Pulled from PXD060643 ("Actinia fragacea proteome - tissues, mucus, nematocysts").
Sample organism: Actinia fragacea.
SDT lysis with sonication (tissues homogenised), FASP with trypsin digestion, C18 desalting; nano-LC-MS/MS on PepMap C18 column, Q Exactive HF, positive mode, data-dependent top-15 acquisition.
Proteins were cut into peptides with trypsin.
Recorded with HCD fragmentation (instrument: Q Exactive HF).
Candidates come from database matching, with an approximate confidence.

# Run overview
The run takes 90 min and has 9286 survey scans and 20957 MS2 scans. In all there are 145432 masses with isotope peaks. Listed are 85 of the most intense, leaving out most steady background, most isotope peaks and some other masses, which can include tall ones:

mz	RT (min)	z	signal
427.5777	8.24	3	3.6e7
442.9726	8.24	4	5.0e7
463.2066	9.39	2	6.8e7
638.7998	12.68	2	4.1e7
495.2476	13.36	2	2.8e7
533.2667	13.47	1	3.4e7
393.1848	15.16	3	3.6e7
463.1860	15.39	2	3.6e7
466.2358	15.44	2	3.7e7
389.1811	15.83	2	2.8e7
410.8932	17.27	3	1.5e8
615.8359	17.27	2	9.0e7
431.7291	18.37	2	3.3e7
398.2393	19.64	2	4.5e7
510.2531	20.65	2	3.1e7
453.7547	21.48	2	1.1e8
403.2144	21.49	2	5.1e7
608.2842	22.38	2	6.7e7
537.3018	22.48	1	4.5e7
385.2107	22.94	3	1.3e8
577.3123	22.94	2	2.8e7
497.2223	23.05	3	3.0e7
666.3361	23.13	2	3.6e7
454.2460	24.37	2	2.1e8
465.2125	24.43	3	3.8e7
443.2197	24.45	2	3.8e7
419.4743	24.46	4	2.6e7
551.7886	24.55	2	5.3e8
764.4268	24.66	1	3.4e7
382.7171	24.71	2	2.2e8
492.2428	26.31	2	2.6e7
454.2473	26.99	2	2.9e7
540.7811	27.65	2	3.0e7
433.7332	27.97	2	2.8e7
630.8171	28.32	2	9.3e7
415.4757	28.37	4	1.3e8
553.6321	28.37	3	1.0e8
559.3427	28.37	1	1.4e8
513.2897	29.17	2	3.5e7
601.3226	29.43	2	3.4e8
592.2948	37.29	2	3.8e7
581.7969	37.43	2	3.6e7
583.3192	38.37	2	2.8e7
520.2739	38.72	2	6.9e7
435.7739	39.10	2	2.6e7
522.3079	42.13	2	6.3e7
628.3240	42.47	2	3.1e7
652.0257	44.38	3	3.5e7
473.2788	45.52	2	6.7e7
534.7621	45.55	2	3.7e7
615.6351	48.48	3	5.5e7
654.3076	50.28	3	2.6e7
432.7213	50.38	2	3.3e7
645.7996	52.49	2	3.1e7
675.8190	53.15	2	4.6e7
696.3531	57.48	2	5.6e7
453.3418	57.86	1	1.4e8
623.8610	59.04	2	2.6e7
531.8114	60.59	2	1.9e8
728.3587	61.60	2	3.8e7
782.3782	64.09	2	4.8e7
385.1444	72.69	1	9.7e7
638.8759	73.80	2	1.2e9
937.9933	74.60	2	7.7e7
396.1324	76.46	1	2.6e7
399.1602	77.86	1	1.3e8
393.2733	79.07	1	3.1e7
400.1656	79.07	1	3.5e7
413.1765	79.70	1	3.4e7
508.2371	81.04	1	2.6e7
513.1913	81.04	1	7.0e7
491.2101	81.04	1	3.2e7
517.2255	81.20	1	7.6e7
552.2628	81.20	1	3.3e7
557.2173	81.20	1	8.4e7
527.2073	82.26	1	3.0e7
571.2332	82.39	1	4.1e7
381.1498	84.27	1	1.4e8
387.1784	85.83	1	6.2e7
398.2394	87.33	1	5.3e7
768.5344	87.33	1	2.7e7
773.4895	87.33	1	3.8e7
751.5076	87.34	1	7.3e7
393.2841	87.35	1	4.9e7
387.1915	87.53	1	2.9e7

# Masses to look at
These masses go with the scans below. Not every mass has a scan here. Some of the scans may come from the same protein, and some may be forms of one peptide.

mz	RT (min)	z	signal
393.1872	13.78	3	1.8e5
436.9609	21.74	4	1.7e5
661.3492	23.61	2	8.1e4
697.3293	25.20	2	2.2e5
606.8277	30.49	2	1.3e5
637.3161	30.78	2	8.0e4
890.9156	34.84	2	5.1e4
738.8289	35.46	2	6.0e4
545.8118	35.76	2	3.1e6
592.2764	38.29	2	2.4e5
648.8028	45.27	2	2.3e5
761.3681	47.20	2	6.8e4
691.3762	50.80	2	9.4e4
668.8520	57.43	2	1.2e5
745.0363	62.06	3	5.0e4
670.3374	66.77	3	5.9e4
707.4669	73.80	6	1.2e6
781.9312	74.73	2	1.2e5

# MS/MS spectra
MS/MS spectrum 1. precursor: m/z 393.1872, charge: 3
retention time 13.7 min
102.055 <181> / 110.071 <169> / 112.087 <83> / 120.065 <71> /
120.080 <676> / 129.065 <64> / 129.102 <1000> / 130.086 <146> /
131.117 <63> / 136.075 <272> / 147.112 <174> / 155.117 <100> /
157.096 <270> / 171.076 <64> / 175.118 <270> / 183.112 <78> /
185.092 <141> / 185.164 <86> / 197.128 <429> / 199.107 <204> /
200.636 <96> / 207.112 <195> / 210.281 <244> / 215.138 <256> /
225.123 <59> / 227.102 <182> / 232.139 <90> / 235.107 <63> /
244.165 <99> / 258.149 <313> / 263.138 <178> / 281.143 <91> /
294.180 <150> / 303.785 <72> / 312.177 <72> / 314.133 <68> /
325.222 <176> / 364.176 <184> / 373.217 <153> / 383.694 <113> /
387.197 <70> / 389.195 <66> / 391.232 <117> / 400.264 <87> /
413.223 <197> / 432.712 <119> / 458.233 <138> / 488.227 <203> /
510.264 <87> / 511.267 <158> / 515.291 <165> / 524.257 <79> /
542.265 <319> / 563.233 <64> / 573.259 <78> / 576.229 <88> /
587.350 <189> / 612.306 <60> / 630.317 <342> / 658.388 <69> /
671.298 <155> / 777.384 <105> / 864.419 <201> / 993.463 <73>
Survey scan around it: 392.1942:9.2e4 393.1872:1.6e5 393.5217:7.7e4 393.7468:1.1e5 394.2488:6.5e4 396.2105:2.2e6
Candidates, best first:
- SPESFDDRPK	very high, 99%
Source protein: Trichohyalin-like isoform X1 (LOC116302387, A0A6P8IMB6, Actinia tenebrosa)
Assignments:
102.055 <181> = E immonium / 110.071 <169> = unknown / 112.087 <83> = R-17 immonium / 120.065 <71> = unknown /
120.080 <676> = F immonium / 129.065 <64> = unknown / 129.102 <1000> = y_1-18 / 130.086 <146> = y_1-17 /
131.117 <63> = unknown / 136.075 <272> = unknown / 147.112 <174> = y_1 / 155.117 <100> = unknown /
157.096 <270> = a_2 / 171.076 <64> = unknown / 175.118 <270> = unknown / 183.112 <78> = unknown /
185.092 <141> = b_2 / 185.164 <86> = unknown / 197.128 <429> = unknown / 199.107 <204> = unknown /
200.636 <96> = y_3^2+ / 207.112 <195> = unknown / 210.281 <244> = unknown / 215.138 <256> = unknown /
225.123 <59> = unknown / 227.102 <182> = unknown / 232.139 <90> = unknown / 235.107 <63> = unknown /
244.165 <99> = y_2 / 258.149 <313> = y_4^2+ / 263.138 <178> = unknown / 281.143 <91> = unknown /
294.180 <150> = unknown / 303.785 <72> = unknown / 312.177 <72> = unknown / 314.133 <68> = b_3 /
325.222 <176> = unknown / 364.176 <184> = y_9^3+ / 373.217 <153> = unknown / 383.694 <113> = unknown /
387.197 <70> = unknown / 389.195 <66> = y_6^2+ / 391.232 <117> = unknown / 400.264 <87> = y_3 /
413.223 <197> = unknown / 432.712 <119> = y_7^2+ / 458.233 <138> = unknown / 488.227 <203> = y_8-18^2+ /
510.264 <87> = unknown / 511.267 <158> = unknown / 515.291 <165> = y_4 / 524.257 <79> = unknown /
542.265 <319> = unknown / 563.233 <64> = unknown / 573.259 <78> = unknown / 576.229 <88> = int(PESFD) /
587.350 <189> = unknown / 612.306 <60> = y_5-18 / 630.317 <342> = y_5 / 658.388 <69> = unknown /
671.298 <155> = unknown / 777.384 <105> = y_6 / 864.419 <201> = y_7 / 993.463 <73> = y_8

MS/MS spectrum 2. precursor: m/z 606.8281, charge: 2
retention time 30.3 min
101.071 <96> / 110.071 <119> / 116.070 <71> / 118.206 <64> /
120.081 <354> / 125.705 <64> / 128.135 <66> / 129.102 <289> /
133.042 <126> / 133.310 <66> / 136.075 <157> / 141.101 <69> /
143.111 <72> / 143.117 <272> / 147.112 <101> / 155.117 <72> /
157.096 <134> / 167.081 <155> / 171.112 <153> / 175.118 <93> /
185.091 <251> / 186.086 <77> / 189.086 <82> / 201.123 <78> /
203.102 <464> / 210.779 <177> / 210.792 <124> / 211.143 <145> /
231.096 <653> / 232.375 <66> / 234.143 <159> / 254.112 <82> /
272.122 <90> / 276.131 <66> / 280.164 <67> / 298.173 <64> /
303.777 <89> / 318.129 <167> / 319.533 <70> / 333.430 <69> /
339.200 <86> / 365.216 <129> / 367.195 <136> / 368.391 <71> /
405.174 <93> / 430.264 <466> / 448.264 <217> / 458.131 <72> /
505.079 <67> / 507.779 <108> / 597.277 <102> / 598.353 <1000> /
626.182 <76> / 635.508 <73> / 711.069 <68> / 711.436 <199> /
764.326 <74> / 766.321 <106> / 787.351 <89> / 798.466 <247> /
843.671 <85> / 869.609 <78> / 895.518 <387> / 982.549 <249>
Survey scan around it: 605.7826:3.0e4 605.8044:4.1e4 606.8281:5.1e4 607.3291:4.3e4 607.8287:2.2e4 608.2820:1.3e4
Candidates, best first:
- TESPSLPAPVSK	very high, 99%
Source protein: Trichohyalin-like isoform X1 (LOC116302387, A0A6P8IMB6, Actinia tenebrosa)
Assignments:
101.071 <96> = unknown / 110.071 <119> = unknown / 116.070 <71> = unknown / 118.206 <64> = unknown /
120.081 <354> = unknown / 125.705 <64> = unknown / 128.135 <66> = unknown / 129.102 <289> = y_1-18 /
133.042 <126> = unknown / 133.310 <66> = unknown / 136.075 <157> = unknown / 141.101 <69> = unknown /
143.111 <72> = unknown / 143.117 <272> = unknown / 147.112 <101> = y_1 / 155.117 <72> = unknown /
157.096 <134> = int(SP-28) / 167.081 <155> = int(SP-18) / 171.112 <153> = unknown / 175.118 <93> = unknown /
185.091 <251> = int(SP) / 186.086 <77> = unknown / 189.086 <82> = unknown / 201.123 <78> = int(SL) /
203.102 <464> = a_2 / 210.779 <177> = unknown / 210.792 <124> = unknown / 211.143 <145> = int(LP) /
231.096 <653> = b_2 / 232.375 <66> = unknown / 234.143 <159> = y_2 / 254.112 <82> = int(SPS-18) /
272.122 <90> = int(SPS) / 276.131 <66> = unknown / 280.164 <67> = int(PSL-18) / 298.173 <64> = int(PSL) /
303.777 <89> = unknown / 318.129 <167> = b_3 / 319.533 <70> = unknown / 333.430 <69> = unknown /
339.200 <86> = unknown / 365.216 <129> = int(PAPV) / 367.195 <136> = unknown / 368.391 <71> = unknown /
405.174 <93> = unknown / 430.264 <466> = y_4 / 448.264 <217> = y_9^2+ / 458.131 <72> = unknown /
505.079 <67> = unknown / 507.779 <108> = unknown / 597.277 <102> = unknown / 598.353 <1000> = y_6 /
626.182 <76> = unknown / 635.508 <73> = unknown / 711.069 <68> = unknown / 711.436 <199> = y_7 /
764.326 <74> = unknown / 766.321 <106> = unknown / 787.351 <89> = unknown / 798.466 <247> = y_8 /
843.671 <85> = unknown / 869.609 <78> = unknown / 895.518 <387> = y_9 / 982.549 <249> = y_10

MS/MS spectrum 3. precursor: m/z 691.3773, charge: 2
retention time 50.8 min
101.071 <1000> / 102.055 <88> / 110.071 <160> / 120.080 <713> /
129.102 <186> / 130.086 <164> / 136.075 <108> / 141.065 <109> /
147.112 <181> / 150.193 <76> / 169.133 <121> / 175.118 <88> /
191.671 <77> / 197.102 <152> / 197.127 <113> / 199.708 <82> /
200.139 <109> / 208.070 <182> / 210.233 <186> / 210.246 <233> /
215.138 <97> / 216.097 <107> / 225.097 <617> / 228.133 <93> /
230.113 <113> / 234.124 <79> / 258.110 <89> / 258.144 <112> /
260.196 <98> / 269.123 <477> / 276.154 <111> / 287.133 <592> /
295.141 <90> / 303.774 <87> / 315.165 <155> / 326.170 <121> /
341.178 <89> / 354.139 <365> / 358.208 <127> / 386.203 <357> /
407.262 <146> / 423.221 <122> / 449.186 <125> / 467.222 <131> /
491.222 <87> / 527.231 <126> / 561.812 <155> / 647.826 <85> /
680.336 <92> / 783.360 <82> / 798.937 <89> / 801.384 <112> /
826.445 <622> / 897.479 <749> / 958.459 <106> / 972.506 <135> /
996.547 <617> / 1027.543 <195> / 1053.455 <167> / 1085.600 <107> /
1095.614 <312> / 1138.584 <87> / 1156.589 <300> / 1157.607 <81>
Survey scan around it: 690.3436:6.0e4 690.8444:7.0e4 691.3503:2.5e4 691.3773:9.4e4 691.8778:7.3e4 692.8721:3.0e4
Candidates, best first:
- ASQVVAGTNFFIK	very high, 99%
Source protein: Cystatin-B-like (LOC116289937, A0A6P8HAV4, Actinia tenebrosa)
Assignments:
101.071 <1000> = Q immonium / 102.055 <88> = unknown / 110.071 <160> = unknown / 120.080 <713> = F immonium /
129.102 <186> = y_1-18 / 130.086 <164> = y_1-17 / 136.075 <108> = unknown / 141.065 <109> = b_2-18 /
147.112 <181> = y_1 / 150.193 <76> = unknown / 169.133 <121> = unknown / 175.118 <88> = unknown /
191.671 <77> = unknown / 197.102 <152> = unknown / 197.127 <113> = unknown / 199.708 <82> = unknown /
200.139 <109> = int(QV-28) / 208.070 <182> = unknown / 210.233 <186> = unknown / 210.246 <233> = unknown /
215.138 <97> = unknown / 216.097 <107> = int(SQ) / 225.097 <617> = unknown / 228.133 <93> = int(QV) /
230.113 <113> = int(AGT) / 234.124 <79> = unknown / 258.110 <89> = unknown / 258.144 <112> = unknown /
260.196 <98> = y_2 / 269.123 <477> = b_3-18 / 276.154 <111> = unknown / 287.133 <592> = b_3 /
295.141 <90> = int(FF) / 303.774 <87> = unknown / 315.165 <155> = int(SQV) / 326.170 <121> = unknown /
341.178 <89> = unknown / 354.139 <365> = unknown / 358.208 <127> = a_4 / 386.203 <357> = b_4 /
407.262 <146> = y_3 / 423.221 <122> = unknown / 449.186 <125> = unknown / 467.222 <131> = unknown /
491.222 <87> = unknown / 527.231 <126> = unknown / 561.812 <155> = unknown / 647.826 <85> = unknown /
680.336 <92> = unknown / 783.360 <82> = unknown / 798.937 <89> = unknown / 801.384 <112> = unknown /
826.445 <622> = y_7 / 897.479 <749> = y_8 / 958.459 <106> = b_10-17 / 972.506 <135> = unknown /
996.547 <617> = y_9 / 1027.543 <195> = unknown / 1053.455 <167> = unknown / 1085.600 <107> = unknown /
1095.614 <312> = y_10 / 1138.584 <87> = unknown / 1156.589 <300> = unknown / 1157.607 <81> = unknown

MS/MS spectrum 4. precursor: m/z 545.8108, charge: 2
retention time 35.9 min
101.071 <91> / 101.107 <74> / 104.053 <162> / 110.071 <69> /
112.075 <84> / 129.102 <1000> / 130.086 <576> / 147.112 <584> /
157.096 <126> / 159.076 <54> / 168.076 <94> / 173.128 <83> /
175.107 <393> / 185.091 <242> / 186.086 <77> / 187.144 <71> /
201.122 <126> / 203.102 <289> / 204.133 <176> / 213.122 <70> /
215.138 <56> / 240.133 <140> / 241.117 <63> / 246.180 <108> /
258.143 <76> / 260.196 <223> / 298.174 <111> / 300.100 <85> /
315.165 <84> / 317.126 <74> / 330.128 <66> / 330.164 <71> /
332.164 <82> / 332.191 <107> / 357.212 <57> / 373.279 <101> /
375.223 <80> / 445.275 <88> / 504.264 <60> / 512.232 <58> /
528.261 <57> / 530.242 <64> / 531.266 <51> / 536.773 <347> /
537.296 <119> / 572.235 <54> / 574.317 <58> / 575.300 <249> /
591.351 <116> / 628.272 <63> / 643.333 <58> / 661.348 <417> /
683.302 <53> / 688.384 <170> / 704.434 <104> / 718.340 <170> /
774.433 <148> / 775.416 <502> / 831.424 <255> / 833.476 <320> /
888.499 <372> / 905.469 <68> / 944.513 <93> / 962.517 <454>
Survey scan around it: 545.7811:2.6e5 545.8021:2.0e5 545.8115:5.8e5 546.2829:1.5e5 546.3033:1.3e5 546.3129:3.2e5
Candidates, best first:
- KEELSMLLK	very high, 99%
Source protein: Calcium-binding protein LPS1-alpha-like (LOC116299632, A0A6P8IDD9, Actinia tenebrosa)
Assignments:
101.071 <91> = unknown / 101.107 <74> = a_1 / 104.053 <162> = M immonium / 110.071 <69> = unknown /
112.075 <84> = unknown / 129.102 <1000> = y_1-18 / 130.086 <576> = y_1-17 / 147.112 <584> = y_1 /
157.096 <126> = unknown / 159.076 <54> = unknown / 168.076 <94> = unknown / 173.128 <83> = unknown /
175.107 <393> = unknown / 185.091 <242> = unknown / 186.086 <77> = unknown / 187.144 <71> = unknown /
201.122 <126> = unknown / 203.102 <289> = unknown / 204.133 <176> = unknown / 213.122 <70> = unknown /
215.138 <56> = unknown / 240.133 <140> = b_2-18 / 241.117 <63> = b_2-17 / 246.180 <108> = unknown /
258.143 <76> = b_2 / 260.196 <223> = y_2 / 298.174 <111> = unknown / 300.100 <85> = unknown /
315.165 <84> = unknown / 317.126 <74> = unknown / 330.128 <66> = unknown / 330.164 <71> = int(ELS) /
332.164 <82> = int(LSM) / 332.191 <107> = unknown / 357.212 <57> = unknown / 373.279 <101> = y_3 /
375.223 <80> = unknown / 445.275 <88> = unknown / 504.264 <60> = unknown / 512.232 <58> = unknown /
528.261 <57> = unknown / 530.242 <64> = unknown / 531.266 <51> = unknown / 536.773 <347> = unknown /
537.296 <119> = precursor-17^2+ / 572.235 <54> = unknown / 574.317 <58> = unknown / 575.300 <249> = unknown /
591.351 <116> = y_5 / 628.272 <63> = unknown / 643.333 <58> = unknown / 661.348 <417> = unknown /
683.302 <53> = unknown / 688.384 <170> = unknown / 704.434 <104> = y_6 / 718.340 <170> = b_6 /
774.433 <148> = unknown / 775.416 <502> = unknown / 831.424 <255> = b_7 / 833.476 <320> = y_7 /
888.499 <372> = unknown / 905.469 <68> = unknown / 944.513 <93> = b_8 / 962.517 <454> = y_8

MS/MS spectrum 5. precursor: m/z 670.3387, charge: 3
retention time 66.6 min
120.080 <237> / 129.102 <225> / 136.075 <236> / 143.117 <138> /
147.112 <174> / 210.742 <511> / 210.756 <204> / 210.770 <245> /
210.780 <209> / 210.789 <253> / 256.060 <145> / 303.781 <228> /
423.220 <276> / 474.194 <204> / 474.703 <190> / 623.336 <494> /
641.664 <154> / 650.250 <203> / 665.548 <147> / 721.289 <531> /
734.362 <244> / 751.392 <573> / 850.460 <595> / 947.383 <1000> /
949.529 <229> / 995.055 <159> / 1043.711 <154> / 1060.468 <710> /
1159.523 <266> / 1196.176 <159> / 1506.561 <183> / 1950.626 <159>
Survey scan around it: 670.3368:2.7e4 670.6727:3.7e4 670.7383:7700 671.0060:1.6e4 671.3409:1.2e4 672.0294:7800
Candidates, best first:
- YFSHDAPEIVVQSLFEK	very high, 99%
Source protein: Calcium-binding protein LPS1-alpha-like (LOC116299632, A0A6P8IDD9, Actinia tenebrosa)
Assignments:
120.080 <237> = F immonium / 129.102 <225> = y_1-18 / 136.075 <236> = Y immonium / 143.117 <138> = unknown /
147.112 <174> = y_1 / 210.742 <511> = unknown / 210.756 <204> = unknown / 210.770 <245> = unknown /
210.780 <209> = unknown / 210.789 <253> = unknown / 256.060 <145> = unknown / 303.781 <228> = unknown /
423.220 <276> = y_3 / 474.194 <204> = b_8^2+ / 474.703 <190> = unknown / 623.336 <494> = y_5 /
641.664 <154> = unknown / 650.250 <203> = b_5 / 665.548 <147> = unknown / 721.289 <531> = b_6 /
734.362 <244> = y_6-17 / 751.392 <573> = y_6 / 850.460 <595> = y_7 / 947.383 <1000> = b_8 /
949.529 <229> = y_8 / 995.055 <159> = unknown / 1043.711 <154> = unknown / 1060.468 <710> = b_9 /
1159.523 <266> = b_10 / 1196.176 <159> = unknown / 1506.561 <183> = unknown / 1950.626 <159> = unknown

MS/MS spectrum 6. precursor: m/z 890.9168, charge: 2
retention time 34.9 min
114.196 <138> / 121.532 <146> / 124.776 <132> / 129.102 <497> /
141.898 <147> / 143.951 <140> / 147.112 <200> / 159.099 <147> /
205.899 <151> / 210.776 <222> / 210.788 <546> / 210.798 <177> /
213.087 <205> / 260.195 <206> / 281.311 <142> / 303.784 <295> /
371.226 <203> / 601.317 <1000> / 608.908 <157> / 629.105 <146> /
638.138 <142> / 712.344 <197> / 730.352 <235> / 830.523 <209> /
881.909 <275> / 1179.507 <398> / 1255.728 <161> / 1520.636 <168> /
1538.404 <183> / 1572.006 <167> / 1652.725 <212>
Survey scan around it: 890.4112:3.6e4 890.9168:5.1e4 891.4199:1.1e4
Candidates, best first:
- KFDEDGSGTIEPDELK via the M+1 peak	high, 90%
Source protein: Calcium-binding protein LPS1-alpha-like (LOC116299632, A0A6P8IDD9, Actinia tenebrosa)
Assignments:
114.196 <138> = unknown / 121.532 <146> = unknown / 124.776 <132> = unknown / 129.102 <497> = y_1-18 /
141.898 <147> = unknown / 143.951 <140> = unknown / 147.112 <200> = y_1 / 159.099 <147> = unknown /
205.899 <151> = unknown / 210.776 <222> = unknown / 210.788 <546> = unknown / 210.798 <177> = unknown /
213.087 <205> = unknown / 260.195 <206> = y_2 / 281.311 <142> = unknown / 303.784 <295> = unknown /
371.226 <203> = y_3-18 / 601.317 <1000> = y_5 / 608.908 <157> = unknown / 629.105 <146> = unknown /
638.138 <142> = unknown / 712.344 <197> = y_6-18 / 730.352 <235> = y_6 / 830.523 <209> = unknown /
881.909 <275> = precursor-17^2+ / 1179.507 <398> = b_11 / 1255.728 <161> = unknown / 1520.636 <168> = b_14 /
1538.404 <183> = unknown / 1572.006 <167> = unknown / 1652.725 <212> = unknown

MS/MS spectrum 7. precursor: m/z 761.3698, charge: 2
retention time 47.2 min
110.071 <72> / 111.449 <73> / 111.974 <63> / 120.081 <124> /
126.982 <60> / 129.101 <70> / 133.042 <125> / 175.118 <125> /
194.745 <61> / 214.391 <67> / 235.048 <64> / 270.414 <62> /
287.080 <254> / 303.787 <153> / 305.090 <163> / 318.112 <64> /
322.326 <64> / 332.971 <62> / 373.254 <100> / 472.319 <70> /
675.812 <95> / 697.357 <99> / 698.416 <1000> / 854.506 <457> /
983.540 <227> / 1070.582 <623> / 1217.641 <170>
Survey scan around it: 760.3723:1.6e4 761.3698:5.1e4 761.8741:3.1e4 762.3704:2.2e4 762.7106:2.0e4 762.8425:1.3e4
Candidates, best first:
- GSC(cam)FSEGVPEVVVR	very high, 99%
Source protein: Calcium-binding protein LPS1-alpha-like (LOC116299632, A0A6P8IDD9, Actinia tenebrosa)
Assignments:
110.071 <72> = unknown / 111.449 <73> = unknown / 111.974 <63> = unknown / 120.081 <124> = F immonium /
126.982 <60> = unknown / 129.101 <70> = unknown / 133.042 <125> = C(cam) immonium / 175.118 <125> = y_1 /
194.745 <61> = unknown / 214.391 <67> = unknown / 235.048 <64> = unknown / 270.414 <62> = unknown /
287.080 <254> = b_3-18 / 303.787 <153> = unknown / 305.090 <163> = b_3 / 318.112 <64> = unknown /
322.326 <64> = unknown / 332.971 <62> = unknown / 373.254 <100> = y_3 / 472.319 <70> = y_4 /
675.812 <95> = unknown / 697.357 <99> = unknown / 698.416 <1000> = y_6 / 854.506 <457> = y_8 /
983.540 <227> = y_9 / 1070.582 <623> = y_10 / 1217.641 <170> = y_11

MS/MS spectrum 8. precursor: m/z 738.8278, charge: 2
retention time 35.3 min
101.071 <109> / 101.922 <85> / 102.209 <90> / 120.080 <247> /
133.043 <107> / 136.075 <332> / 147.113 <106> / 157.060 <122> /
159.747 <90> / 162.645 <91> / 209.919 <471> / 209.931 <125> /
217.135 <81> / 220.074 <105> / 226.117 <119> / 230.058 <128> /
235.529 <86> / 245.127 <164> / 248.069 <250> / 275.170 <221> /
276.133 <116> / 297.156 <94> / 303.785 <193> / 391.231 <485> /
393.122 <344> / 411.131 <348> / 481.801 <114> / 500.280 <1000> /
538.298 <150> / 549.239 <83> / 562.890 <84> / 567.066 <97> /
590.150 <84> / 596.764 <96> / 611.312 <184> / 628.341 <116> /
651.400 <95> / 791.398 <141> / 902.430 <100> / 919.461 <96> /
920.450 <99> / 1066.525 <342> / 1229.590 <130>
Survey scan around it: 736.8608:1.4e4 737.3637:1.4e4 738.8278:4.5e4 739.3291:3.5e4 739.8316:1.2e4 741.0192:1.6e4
Candidates, best first:
- C(cam)SYFQYQPQAGK	very high, 99%
Source protein: UPF0577 protein KIAA1324-like (LOC116295656, A0A6P8HVN7, Actinia tenebrosa)
Assignments:
101.071 <109> = Q immonium / 101.922 <85> = unknown / 102.209 <90> = unknown / 120.080 <247> = F immonium /
133.043 <107> = a_1 / 136.075 <332> = Y immonium / 147.113 <106> = y_1 / 157.060 <122> = unknown /
159.747 <90> = unknown / 162.645 <91> = unknown / 209.919 <471> = unknown / 209.931 <125> = unknown /
217.135 <81> = unknown / 220.074 <105> = a_2 / 226.117 <119> = int(QP) / 230.058 <128> = b_2-18 /
235.529 <86> = unknown / 245.127 <164> = unknown / 248.069 <250> = b_2 / 275.170 <221> = y_3 /
276.133 <116> = int(FQ) / 297.156 <94> = int(PQA) / 303.785 <193> = unknown / 391.231 <485> = unknown /
393.122 <344> = b_3-18 / 411.131 <348> = b_3 / 481.801 <114> = unknown / 500.280 <1000> = y_5 /
538.298 <150> = unknown / 549.239 <83> = unknown / 562.890 <84> = unknown / 567.066 <97> = unknown /
590.150 <84> = unknown / 596.764 <96> = unknown / 611.312 <184> = y_6-17 / 628.341 <116> = y_6 /
651.400 <95> = unknown / 791.398 <141> = y_7 / 902.430 <100> = y_8-17 / 919.461 <96> = y_8 /
920.450 <99> = unknown / 1066.525 <342> = y_9 / 1229.590 <130> = y_10

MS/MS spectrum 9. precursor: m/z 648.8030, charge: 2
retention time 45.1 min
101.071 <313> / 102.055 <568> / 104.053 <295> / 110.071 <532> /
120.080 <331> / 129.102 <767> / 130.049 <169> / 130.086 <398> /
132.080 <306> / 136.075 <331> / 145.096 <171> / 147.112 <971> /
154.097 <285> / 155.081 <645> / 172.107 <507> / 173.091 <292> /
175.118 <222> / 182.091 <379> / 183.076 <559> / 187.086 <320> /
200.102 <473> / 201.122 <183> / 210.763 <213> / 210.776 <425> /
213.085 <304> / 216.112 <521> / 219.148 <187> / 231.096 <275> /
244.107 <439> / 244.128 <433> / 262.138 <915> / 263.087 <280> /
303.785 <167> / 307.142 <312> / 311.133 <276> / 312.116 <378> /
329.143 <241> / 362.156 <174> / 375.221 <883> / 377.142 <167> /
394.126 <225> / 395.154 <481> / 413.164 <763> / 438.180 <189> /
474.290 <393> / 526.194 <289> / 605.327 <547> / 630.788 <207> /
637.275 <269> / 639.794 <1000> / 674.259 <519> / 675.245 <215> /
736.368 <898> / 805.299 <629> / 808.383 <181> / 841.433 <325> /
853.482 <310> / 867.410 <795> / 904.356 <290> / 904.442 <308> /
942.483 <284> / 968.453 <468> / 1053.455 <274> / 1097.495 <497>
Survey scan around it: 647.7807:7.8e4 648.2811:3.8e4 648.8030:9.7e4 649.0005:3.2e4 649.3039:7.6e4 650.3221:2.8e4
Candidates, best first:
- QAETMMMVIDK	very high, 99%
Source protein: Calcium-binding protein LPS1-alpha-like (LOC116299632, A0A6P8IDD9, Actinia tenebrosa)
Assignments:
101.071 <313> = a_1 / 102.055 <568> = E immonium / 104.053 <295> = M immonium / 110.071 <532> = unknown /
120.080 <331> = unknown / 129.102 <767> = y_1-18 / 130.049 <169> = unknown / 130.086 <398> = y_1-17 /
132.080 <306> = unknown / 136.075 <331> = unknown / 145.096 <171> = unknown / 147.112 <971> = y_1 /
154.097 <285> = unknown / 155.081 <645> = unknown / 172.107 <507> = a_2 / 173.091 <292> = unknown /
175.118 <222> = unknown / 182.091 <379> = b_2-18 / 183.076 <559> = b_2-17 / 187.086 <320> = unknown /
200.102 <473> = b_2 / 201.122 <183> = unknown / 210.763 <213> = unknown / 210.776 <425> = unknown /
213.085 <304> = int(ET-18) / 216.112 <521> = unknown / 219.148 <187> = unknown / 231.096 <275> = int(ET) /
244.107 <439> = unknown / 244.128 <433> = y_2-18 / 262.138 <915> = y_2 / 263.087 <280> = int(MM) /
303.785 <167> = unknown / 307.142 <312> = unknown / 311.133 <276> = b_3-18 / 312.116 <378> = b_3-17 /
329.143 <241> = b_3 / 362.156 <174> = int(MMV) / 375.221 <883> = y_3 / 377.142 <167> = unknown /
394.126 <225> = int(MMM) / 395.154 <481> = unknown / 413.164 <763> = b_4-17 / 438.180 <189> = unknown /
474.290 <393> = y_4 / 526.194 <289> = unknown / 605.327 <547> = y_5 / 630.788 <207> = unknown /
637.275 <269> = unknown / 639.794 <1000> = precursor-18^2+ / 674.259 <519> = b_6-18 / 675.245 <215> = b_6-17 /
736.368 <898> = y_6 / 805.299 <629> = b_7-18 / 808.383 <181> = unknown / 841.433 <325> = unknown /
853.482 <310> = unknown / 867.410 <795> = y_7 / 904.356 <290> = unknown / 904.442 <308> = unknown /
942.483 <284> = unknown / 968.453 <468> = y_8 / 1053.455 <274> = unknown / 1097.495 <497> = y_9

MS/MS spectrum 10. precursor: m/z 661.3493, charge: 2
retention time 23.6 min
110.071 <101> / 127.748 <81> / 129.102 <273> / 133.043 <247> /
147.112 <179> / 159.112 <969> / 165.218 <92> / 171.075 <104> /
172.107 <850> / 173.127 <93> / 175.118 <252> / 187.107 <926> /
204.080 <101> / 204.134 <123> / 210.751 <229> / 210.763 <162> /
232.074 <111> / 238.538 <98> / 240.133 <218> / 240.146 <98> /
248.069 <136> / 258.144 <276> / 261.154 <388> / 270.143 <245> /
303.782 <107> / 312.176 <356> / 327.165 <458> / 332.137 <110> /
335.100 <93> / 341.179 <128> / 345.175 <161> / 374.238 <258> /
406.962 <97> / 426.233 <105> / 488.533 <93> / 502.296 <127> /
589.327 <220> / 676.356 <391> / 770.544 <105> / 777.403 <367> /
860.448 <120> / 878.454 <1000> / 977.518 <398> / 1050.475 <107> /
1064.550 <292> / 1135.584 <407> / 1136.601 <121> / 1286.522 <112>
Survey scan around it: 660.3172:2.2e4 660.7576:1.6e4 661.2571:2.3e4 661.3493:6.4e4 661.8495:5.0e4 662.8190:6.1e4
Candidates, best first:
- SVASVTTSSGAIGGK	very high, 99%
Source protein: Caspase-3-like isoform X1 (LOC116303938, A0A6P8IR53, Actinia tenebrosa)
Assignments:
110.071 <101> = unknown / 127.748 <81> = unknown / 129.102 <273> = y_1-18 / 133.043 <247> = unknown /
147.112 <179> = y_1 / 159.112 <969> = a_2 / 165.218 <92> = unknown / 171.075 <104> = unknown /
172.107 <850> = unknown / 173.127 <93> = unknown / 175.118 <252> = unknown / 187.107 <926> = b_2 /
204.080 <101> = unknown / 204.134 <123> = y_2 / 210.751 <229> = unknown / 210.763 <162> = unknown /
232.074 <111> = unknown / 238.538 <98> = unknown / 240.133 <218> = b_3-18 / 240.146 <98> = unknown /
248.069 <136> = unknown / 258.144 <276> = b_3 / 261.154 <388> = y_3 / 270.143 <245> = unknown /
303.782 <107> = unknown / 312.176 <356> = unknown / 327.165 <458> = b_4-18 / 332.137 <110> = unknown /
335.100 <93> = unknown / 341.179 <128> = unknown / 345.175 <161> = b_4 / 374.238 <258> = y_4 /
406.962 <97> = unknown / 426.233 <105> = b_5-18 / 488.533 <93> = unknown / 502.296 <127> = y_6 /
589.327 <220> = y_7 / 676.356 <391> = y_8 / 770.544 <105> = unknown / 777.403 <367> = y_9 /
860.448 <120> = y_10-18 / 878.454 <1000> = y_10 / 977.518 <398> = y_11 / 1050.475 <107> = unknown /
1064.550 <292> = y_12 / 1135.584 <407> = y_13 / 1136.601 <121> = unknown / 1286.522 <112> = unknown

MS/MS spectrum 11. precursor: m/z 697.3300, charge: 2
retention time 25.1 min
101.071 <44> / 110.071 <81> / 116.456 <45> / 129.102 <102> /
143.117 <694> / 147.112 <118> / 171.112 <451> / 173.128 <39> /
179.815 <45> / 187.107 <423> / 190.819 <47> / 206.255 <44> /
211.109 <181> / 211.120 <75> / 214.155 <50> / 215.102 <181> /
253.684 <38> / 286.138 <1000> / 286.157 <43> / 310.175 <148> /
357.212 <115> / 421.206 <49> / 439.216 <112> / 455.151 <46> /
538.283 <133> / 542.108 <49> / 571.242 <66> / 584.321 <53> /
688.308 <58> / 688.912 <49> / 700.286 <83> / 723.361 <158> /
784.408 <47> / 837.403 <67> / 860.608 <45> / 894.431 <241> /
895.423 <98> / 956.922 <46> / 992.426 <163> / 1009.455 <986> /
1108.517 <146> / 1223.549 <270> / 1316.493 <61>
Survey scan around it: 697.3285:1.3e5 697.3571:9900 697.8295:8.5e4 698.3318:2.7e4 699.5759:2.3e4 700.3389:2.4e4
Candidates, best first: unidentified

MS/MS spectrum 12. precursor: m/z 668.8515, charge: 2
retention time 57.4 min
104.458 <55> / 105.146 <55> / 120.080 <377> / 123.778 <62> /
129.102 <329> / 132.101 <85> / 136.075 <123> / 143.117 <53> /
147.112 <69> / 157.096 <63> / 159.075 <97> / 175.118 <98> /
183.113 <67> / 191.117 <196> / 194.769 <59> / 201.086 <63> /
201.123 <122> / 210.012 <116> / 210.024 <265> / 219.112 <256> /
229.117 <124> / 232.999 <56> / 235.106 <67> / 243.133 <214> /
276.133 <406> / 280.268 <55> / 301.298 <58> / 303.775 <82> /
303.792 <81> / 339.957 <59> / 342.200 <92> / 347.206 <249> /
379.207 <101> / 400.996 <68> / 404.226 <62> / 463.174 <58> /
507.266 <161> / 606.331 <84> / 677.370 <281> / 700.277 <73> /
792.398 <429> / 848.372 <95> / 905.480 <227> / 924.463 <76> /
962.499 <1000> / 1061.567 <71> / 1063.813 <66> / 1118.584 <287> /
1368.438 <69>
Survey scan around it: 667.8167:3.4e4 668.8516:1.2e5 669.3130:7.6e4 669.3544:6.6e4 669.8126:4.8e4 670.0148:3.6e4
Candidates, best first:
- FAGVGLDAVQGFR	very high, 99%
Source protein: Uncharacterized protein LOC116291996 (LOC116291996, A0A6P8HGW9, Actinia tenebrosa)
Assignments:
104.458 <55> = unknown / 105.146 <55> = unknown / 120.080 <377> = F immonium / 123.778 <62> = unknown /
129.102 <329> = int(GV-28) / 132.101 <85> = unknown / 136.075 <123> = unknown / 143.117 <53> = unknown /
147.112 <69> = unknown / 157.096 <63> = int(GV) / 159.075 <97> = unknown / 175.118 <98> = y_1 /
183.113 <67> = unknown / 191.117 <196> = a_2 / 194.769 <59> = unknown / 201.086 <63> = unknown /
201.123 <122> = int(LD-28) / 210.012 <116> = unknown / 210.024 <265> = unknown / 219.112 <256> = b_2 /
229.117 <124> = int(LD) / 232.999 <56> = unknown / 235.106 <67> = unknown / 243.133 <214> = unknown /
276.133 <406> = b_3 / 280.268 <55> = unknown / 301.298 <58> = unknown / 303.775 <82> = unknown /
303.792 <81> = unknown / 339.957 <59> = unknown / 342.200 <92> = unknown / 347.206 <249> = unknown /
379.207 <101> = y_3 / 400.996 <68> = unknown / 404.226 <62> = unknown / 463.174 <58> = unknown /
507.266 <161> = y_4 / 606.331 <84> = y_5 / 677.370 <281> = y_6 / 700.277 <73> = unknown /
792.398 <429> = y_7 / 848.372 <95> = unknown / 905.480 <227> = y_8 / 924.463 <76> = unknown /
962.499 <1000> = y_9 / 1061.567 <71> = y_10 / 1063.813 <66> = unknown / 1118.584 <287> = y_11 /
1368.438 <69> = unknown

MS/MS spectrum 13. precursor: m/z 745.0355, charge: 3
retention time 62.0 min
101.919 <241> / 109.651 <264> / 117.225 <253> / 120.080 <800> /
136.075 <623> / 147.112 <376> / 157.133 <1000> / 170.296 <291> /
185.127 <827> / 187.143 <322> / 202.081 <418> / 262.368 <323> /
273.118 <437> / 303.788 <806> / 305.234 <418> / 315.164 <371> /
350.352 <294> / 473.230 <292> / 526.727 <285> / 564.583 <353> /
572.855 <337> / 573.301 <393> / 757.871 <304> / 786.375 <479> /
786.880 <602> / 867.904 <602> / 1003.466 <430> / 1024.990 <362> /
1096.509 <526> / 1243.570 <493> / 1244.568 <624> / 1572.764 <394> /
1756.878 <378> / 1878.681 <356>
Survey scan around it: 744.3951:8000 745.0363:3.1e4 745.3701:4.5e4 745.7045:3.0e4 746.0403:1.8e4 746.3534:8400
Candidates, best first:
- IASNLYGTGIFDEFDKESVK	high, 90%
Source protein: Caspase-3-like isoform X1 (LOC116303938, A0A6P8IR53, Actinia tenebrosa)
Assignments:
101.919 <241> = unknown / 109.651 <264> = unknown / 117.225 <253> = unknown / 120.080 <800> = F immonium /
136.075 <623> = Y immonium / 147.112 <376> = y_1 / 157.133 <1000> = a_2 / 170.296 <291> = unknown /
185.127 <827> = b_2 / 187.143 <322> = unknown / 202.081 <418> = int(SN) / 262.368 <323> = unknown /
273.118 <437> = int(ASN) / 303.788 <806> = unknown / 305.234 <418> = unknown / 315.164 <371> = int(SNL) /
350.352 <294> = unknown / 473.230 <292> = unknown / 526.727 <285> = unknown / 564.583 <353> = unknown /
572.855 <337> = unknown / 573.301 <393> = unknown / 757.871 <304> = y_13^2+ / 786.375 <479> = y_14^2+ /
786.880 <602> = y_14^2+ M+1 / 867.904 <602> = y_15^2+ / 1003.466 <430> = unknown / 1024.990 <362> = y_18^2+ /
1096.509 <526> = y_9 / 1243.570 <493> = y_10 / 1244.568 <624> = y_10 M+1 / 1572.764 <394> = unknown /
1756.878 <378> = unknown / 1878.681 <356> = unknown

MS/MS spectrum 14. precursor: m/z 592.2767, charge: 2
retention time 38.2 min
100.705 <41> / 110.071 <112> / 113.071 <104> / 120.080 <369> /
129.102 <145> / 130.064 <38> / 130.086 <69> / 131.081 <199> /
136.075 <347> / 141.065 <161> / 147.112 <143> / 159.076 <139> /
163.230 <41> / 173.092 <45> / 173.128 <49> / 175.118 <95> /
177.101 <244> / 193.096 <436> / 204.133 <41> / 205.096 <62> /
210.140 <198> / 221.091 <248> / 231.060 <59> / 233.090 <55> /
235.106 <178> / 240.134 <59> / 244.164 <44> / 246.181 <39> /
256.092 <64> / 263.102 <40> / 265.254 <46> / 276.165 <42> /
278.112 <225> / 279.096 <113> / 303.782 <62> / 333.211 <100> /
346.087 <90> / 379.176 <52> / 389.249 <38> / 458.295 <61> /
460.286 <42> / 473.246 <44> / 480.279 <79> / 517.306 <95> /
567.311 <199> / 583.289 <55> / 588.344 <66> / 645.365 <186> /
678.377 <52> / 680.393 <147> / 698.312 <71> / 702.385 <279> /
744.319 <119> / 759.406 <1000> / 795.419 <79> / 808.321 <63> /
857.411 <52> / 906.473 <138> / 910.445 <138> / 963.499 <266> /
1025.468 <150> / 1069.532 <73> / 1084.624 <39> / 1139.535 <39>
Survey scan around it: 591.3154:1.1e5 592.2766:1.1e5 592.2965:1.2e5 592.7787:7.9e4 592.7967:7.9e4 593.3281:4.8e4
Candidates, best first:
- GTDDDISFSVK	very high, 99%
Source protein: Trichohyalin-like isoform X1 (LOC116302387, A0A6P8IMB6, Actinia tenebrosa)
Assignments:
100.705 <41> = unknown / 110.071 <112> = unknown / 113.071 <104> = unknown / 120.080 <369> = F immonium /
129.102 <145> = y_1-18 / 130.064 <38> = unknown / 130.086 <69> = y_1-17 / 131.081 <199> = a_2 /
136.075 <347> = unknown / 141.065 <161> = b_2-18 / 147.112 <143> = y_1 / 159.076 <139> = b_2 /
163.230 <41> = unknown / 173.092 <45> = unknown / 173.128 <49> = unknown / 175.118 <95> = unknown /
177.101 <244> = unknown / 193.096 <436> = unknown / 204.133 <41> = unknown / 205.096 <62> = unknown /
210.140 <198> = unknown / 221.091 <248> = unknown / 231.060 <59> = unknown / 233.090 <55> = unknown /
235.106 <178> = unknown / 240.134 <59> = unknown / 244.164 <44> = unknown / 246.181 <39> = y_2 /
256.092 <64> = b_3-18 / 263.102 <40> = unknown / 265.254 <46> = unknown / 276.165 <42> = unknown /
278.112 <225> = unknown / 279.096 <113> = unknown / 303.782 <62> = unknown / 333.211 <100> = y_3 /
346.087 <90> = int(DDD) / 379.176 <52> = unknown / 389.249 <38> = unknown / 458.295 <61> = unknown /
460.286 <42> = unknown / 473.246 <44> = unknown / 480.279 <79> = y_4 / 517.306 <95> = unknown /
567.311 <199> = y_5 / 583.289 <55> = unknown / 588.344 <66> = unknown / 645.365 <186> = unknown /
678.377 <52> = unknown / 680.393 <147> = y_6 / 698.312 <71> = unknown / 702.385 <279> = unknown /
744.319 <119> = unknown / 759.406 <1000> = unknown / 795.419 <79> = y_7 / 808.321 <63> = unknown /
857.411 <52> = unknown / 906.473 <138> = unknown / 910.445 <138> = y_8 / 963.499 <266> = unknown /
1025.468 <150> = y_9 / 1069.532 <73> = unknown / 1084.624 <39> = unknown / 1139.535 <39> = unknown

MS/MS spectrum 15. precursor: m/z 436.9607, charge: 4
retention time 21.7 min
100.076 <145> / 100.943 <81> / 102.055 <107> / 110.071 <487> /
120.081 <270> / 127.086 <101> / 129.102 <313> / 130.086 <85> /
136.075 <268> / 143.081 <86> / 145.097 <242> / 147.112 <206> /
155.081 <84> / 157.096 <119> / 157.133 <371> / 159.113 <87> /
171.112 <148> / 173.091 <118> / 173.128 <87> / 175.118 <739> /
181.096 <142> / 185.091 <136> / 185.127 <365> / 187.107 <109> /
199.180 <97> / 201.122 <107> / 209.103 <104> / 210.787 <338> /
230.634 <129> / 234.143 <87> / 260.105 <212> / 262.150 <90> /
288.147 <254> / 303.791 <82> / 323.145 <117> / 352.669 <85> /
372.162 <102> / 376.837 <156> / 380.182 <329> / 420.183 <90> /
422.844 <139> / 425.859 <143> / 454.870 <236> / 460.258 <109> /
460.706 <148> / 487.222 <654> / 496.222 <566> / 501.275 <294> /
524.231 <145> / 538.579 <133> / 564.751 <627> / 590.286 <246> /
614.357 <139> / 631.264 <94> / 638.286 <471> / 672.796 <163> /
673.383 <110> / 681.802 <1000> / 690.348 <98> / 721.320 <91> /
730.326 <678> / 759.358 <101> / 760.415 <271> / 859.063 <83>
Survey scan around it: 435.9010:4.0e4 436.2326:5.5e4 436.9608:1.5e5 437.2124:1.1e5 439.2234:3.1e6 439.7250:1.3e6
Candidates, best first:
- IATPSFHASEEDRER	very high, 99%
Source protein: Trichohyalin-like isoform X1 (LOC116302387, A0A6P8IMB6, Actinia tenebrosa)
Assignments:
100.076 <145> = unknown / 100.943 <81> = unknown / 102.055 <107> = E immonium / 110.071 <487> = H immonium /
120.081 <270> = F immonium / 127.086 <101> = unknown / 129.102 <313> = unknown / 130.086 <85> = unknown /
136.075 <268> = unknown / 143.081 <86> = unknown / 145.097 <242> = int(AT-28) / 147.112 <206> = unknown /
155.081 <84> = int(AT-18) / 157.096 <119> = int(PS-28) / 157.133 <371> = a_2 / 159.113 <87> = unknown /
171.112 <148> = unknown / 173.091 <118> = int(AT) / 173.128 <87> = unknown / 175.118 <739> = y_1 /
181.096 <142> = unknown / 185.091 <136> = int(PS) / 185.127 <365> = b_2 / 187.107 <109> = unknown /
199.180 <97> = unknown / 201.122 <107> = unknown / 209.103 <104> = int(HA) / 210.787 <338> = unknown /
230.634 <129> = y_3^2+ / 234.143 <87> = unknown / 260.105 <212> = unknown / 262.150 <90> = unknown /
288.147 <254> = y_4^2+ / 303.791 <82> = unknown / 323.145 <117> = unknown / 352.669 <85> = y_5^2+ /
372.162 <102> = int(SFH) / 376.837 <156> = y_9^3+ / 380.182 <329> = unknown / 420.183 <90> = unknown /
422.844 <139> = unknown / 425.859 <143> = y_10^3+ / 454.870 <236> = y_11^3+ / 460.258 <109> = y_3 /
460.706 <148> = y_7^2+ / 487.222 <654> = y_12^3+ / 496.222 <566> = y_8^2+ / 501.275 <294> = unknown /
524.231 <145> = unknown / 538.579 <133> = unknown / 564.751 <627> = y_9^2+ / 590.286 <246> = unknown /
614.357 <139> = unknown / 631.264 <94> = unknown / 638.286 <471> = y_10^2+ / 672.796 <163> = y_11-18^2+ /
673.383 <110> = unknown / 681.802 <1000> = y_11^2+ / 690.348 <98> = unknown / 721.320 <91> = y_12-18^2+ /
730.326 <678> = y_12^2+ / 759.358 <101> = unknown / 760.415 <271> = unknown / 859.063 <83> = unknown

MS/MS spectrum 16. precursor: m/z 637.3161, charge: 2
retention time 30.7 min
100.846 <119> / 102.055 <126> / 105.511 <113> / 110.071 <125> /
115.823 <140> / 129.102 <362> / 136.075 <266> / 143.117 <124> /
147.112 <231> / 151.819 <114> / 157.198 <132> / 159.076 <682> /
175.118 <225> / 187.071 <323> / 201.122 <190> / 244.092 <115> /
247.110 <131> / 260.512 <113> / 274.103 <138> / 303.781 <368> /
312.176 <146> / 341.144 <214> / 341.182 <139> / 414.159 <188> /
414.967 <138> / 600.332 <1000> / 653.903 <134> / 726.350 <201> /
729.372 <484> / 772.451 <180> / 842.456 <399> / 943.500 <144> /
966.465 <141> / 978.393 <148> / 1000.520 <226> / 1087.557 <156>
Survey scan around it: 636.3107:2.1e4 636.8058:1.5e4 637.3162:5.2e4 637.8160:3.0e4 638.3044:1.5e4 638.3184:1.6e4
Candidates, best first:
- DASGTIEPNELK	very high, 99%
Source protein: Calcium-binding protein LPS1-alpha-like (LOC116299632, A0A6P8IDD9, Actinia tenebrosa)
Assignments:
100.846 <119> = unknown / 102.055 <126> = E immonium / 105.511 <113> = unknown / 110.071 <125> = unknown /
115.823 <140> = unknown / 129.102 <362> = y_1-18 / 136.075 <266> = unknown / 143.117 <124> = unknown /
147.112 <231> = y_1 / 151.819 <114> = unknown / 157.198 <132> = unknown / 159.076 <682> = a_2 /
175.118 <225> = unknown / 187.071 <323> = b_2 / 201.122 <190> = unknown / 244.092 <115> = int(NE) /
247.110 <131> = unknown / 260.512 <113> = unknown / 274.103 <138> = b_3 / 303.781 <368> = unknown /
312.176 <146> = unknown / 341.144 <214> = int(EPN) / 341.182 <139> = unknown / 414.159 <188> = b_5-18 /
414.967 <138> = unknown / 600.332 <1000> = y_5 / 653.903 <134> = unknown / 726.350 <201> = unknown /
729.372 <484> = y_6 / 772.451 <180> = unknown / 842.456 <399> = y_7 / 943.500 <144> = y_8 /
966.465 <141> = unknown / 978.393 <148> = unknown / 1000.520 <226> = y_9 / 1087.557 <156> = y_10

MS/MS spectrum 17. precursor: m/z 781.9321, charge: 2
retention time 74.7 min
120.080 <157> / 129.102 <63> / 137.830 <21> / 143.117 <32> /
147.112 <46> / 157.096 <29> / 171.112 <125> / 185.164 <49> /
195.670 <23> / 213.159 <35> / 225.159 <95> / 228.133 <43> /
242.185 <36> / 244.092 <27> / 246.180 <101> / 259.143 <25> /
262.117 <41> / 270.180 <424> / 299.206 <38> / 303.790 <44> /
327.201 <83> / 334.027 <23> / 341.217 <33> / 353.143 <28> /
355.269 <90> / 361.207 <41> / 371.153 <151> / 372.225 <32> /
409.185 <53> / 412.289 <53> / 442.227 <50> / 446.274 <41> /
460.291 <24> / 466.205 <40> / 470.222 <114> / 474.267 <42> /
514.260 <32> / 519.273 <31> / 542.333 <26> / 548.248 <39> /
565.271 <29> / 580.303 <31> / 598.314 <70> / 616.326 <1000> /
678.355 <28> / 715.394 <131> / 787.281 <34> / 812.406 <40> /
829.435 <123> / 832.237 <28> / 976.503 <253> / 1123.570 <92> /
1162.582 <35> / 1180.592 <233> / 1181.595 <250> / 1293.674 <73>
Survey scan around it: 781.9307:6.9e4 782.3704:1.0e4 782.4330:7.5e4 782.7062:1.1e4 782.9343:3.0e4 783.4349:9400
Candidates, best first:
- LGVLGFFNVPGTDVK	very high, 99%
Source protein: Carboxylic ester hydrolase (LOC116299093, A0A6P8I6I9, Actinia tenebrosa)
Assignments:
120.080 <157> = F immonium / 129.102 <63> = y_1-18 / 137.830 <21> = unknown / 143.117 <32> = a_2 /
147.112 <46> = y_1 / 157.096 <29> = int(GV) / 171.112 <125> = b_2 / 185.164 <49> = int(VL-28) /
195.670 <23> = unknown / 213.159 <35> = int(VL) / 225.159 <95> = unknown / 228.133 <43> = unknown /
242.185 <36> = a_3 / 244.092 <27> = unknown / 246.180 <101> = y_2 / 259.143 <25> = unknown /
262.117 <41> = int(FN) / 270.180 <424> = b_3 / 299.206 <38> = unknown / 303.790 <44> = unknown /
327.201 <83> = int(GVLG) / 334.027 <23> = unknown / 341.217 <33> = unknown / 353.143 <28> = unknown /
355.269 <90> = unknown / 361.207 <41> = y_3 / 371.153 <151> = int(PGTD) / 372.225 <32> = unknown /
409.185 <53> = int(FFN) / 412.289 <53> = unknown / 442.227 <50> = unknown / 446.274 <41> = unknown /
460.291 <24> = unknown / 466.205 <40> = int(GFFN) / 470.222 <114> = int(PGTDV) / 474.267 <42> = unknown /
514.260 <32> = unknown / 519.273 <31> = y_5 / 542.333 <26> = unknown / 548.248 <39> = unknown /
565.271 <29> = unknown / 580.303 <31> = unknown / 598.314 <70> = y_6-18 / 616.326 <1000> = y_6 /
678.355 <28> = unknown / 715.394 <131> = y_7 / 787.281 <34> = unknown / 812.406 <40> = y_8-17 /
829.435 <123> = y_8 / 832.237 <28> = unknown / 976.503 <253> = y_9 / 1123.570 <92> = y_10 /
1162.582 <35> = y_11-18 / 1180.592 <233> = y_11 / 1181.595 <250> = y_11 M+1 / 1293.674 <73> = y_12

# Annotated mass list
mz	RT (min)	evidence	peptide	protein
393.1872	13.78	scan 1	SPESFDDRPK	Trichohyalin-like isoform X1 (A0A6P8IMB6)
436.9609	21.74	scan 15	IATPSFHASEEDRER	Trichohyalin-like isoform X1 (A0A6P8IMB6)
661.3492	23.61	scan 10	SVASVTTSSGAIGGK	Caspase-3-like isoform X1 (A0A6P8IR53)
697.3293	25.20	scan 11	no label	-
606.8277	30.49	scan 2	TESPSLPAPVSK	Trichohyalin-like isoform X1 (A0A6P8IMB6)
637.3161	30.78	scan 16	DASGTIEPNELK	Calcium-binding protein LPS1-alpha-like (A0A6P8IDD9)
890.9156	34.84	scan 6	KFDEDGSGTIEPDELK via the M+1 peak	Calcium-binding protein LPS1-alpha-like (A0A6P8IDD9)
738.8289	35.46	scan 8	C(cam)SYFQYQPQAGK	UPF0577 protein KIAA1324-like (A0A6P8HVN7)
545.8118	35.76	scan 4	KEELSMLLK	Calcium-binding protein LPS1-alpha-like (A0A6P8IDD9)
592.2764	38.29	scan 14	GTDDDISFSVK	Trichohyalin-like isoform X1 (A0A6P8IMB6)
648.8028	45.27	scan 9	QAETMMMVIDK	Calcium-binding protein LPS1-alpha-like (A0A6P8IDD9)
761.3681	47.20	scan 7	GSC(cam)FSEGVPEVVVR	Calcium-binding protein LPS1-alpha-like (A0A6P8IDD9)
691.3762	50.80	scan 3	ASQVVAGTNFFIK	Cystatin-B-like (A0A6P8HAV4)
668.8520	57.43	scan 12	FAGVGLDAVQGFR	Uncharacterized protein LOC116291996 (A0A6P8HGW9)
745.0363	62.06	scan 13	IASNLYGTGIFDEFDKESVK	Caspase-3-like isoform X1 (A0A6P8IR53)
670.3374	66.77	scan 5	YFSHDAPEIVVQSLFEK	Calcium-binding protein LPS1-alpha-like (A0A6P8IDD9)
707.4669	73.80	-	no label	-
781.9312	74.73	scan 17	LGVLGFFNVPGTDVK	Carboxylic ester hydrolase (A0A6P8I6I9)

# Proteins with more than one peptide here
- Scans 1, 2, 14 and 15: 4 peptides of Trichohyalin-like isoform X1 (LOC116302387, A0A6P8IMB6, Actinia tenebrosa). These scans cover residues 655-665, 835-846, 1216-1230 and 1728-1737 of its 2645 residues.
- Scans 4, 5, 6, 7, 9 and 16: 6 peptides of Calcium-binding protein LPS1-alpha-like (LOC116299632, A0A6P8IDD9, Actinia tenebrosa). These scans cover residues 7-23, 34-42, 250-261, 296-309, 342-352 and 394-409 of its 453 residues.
- Scans 10 and 13: 2 peptides of Caspase-3-like isoform X1 (LOC116303938, A0A6P8IR53, Actinia tenebrosa). These scans cover residues 26-45 and 112-126 of its 411 residues.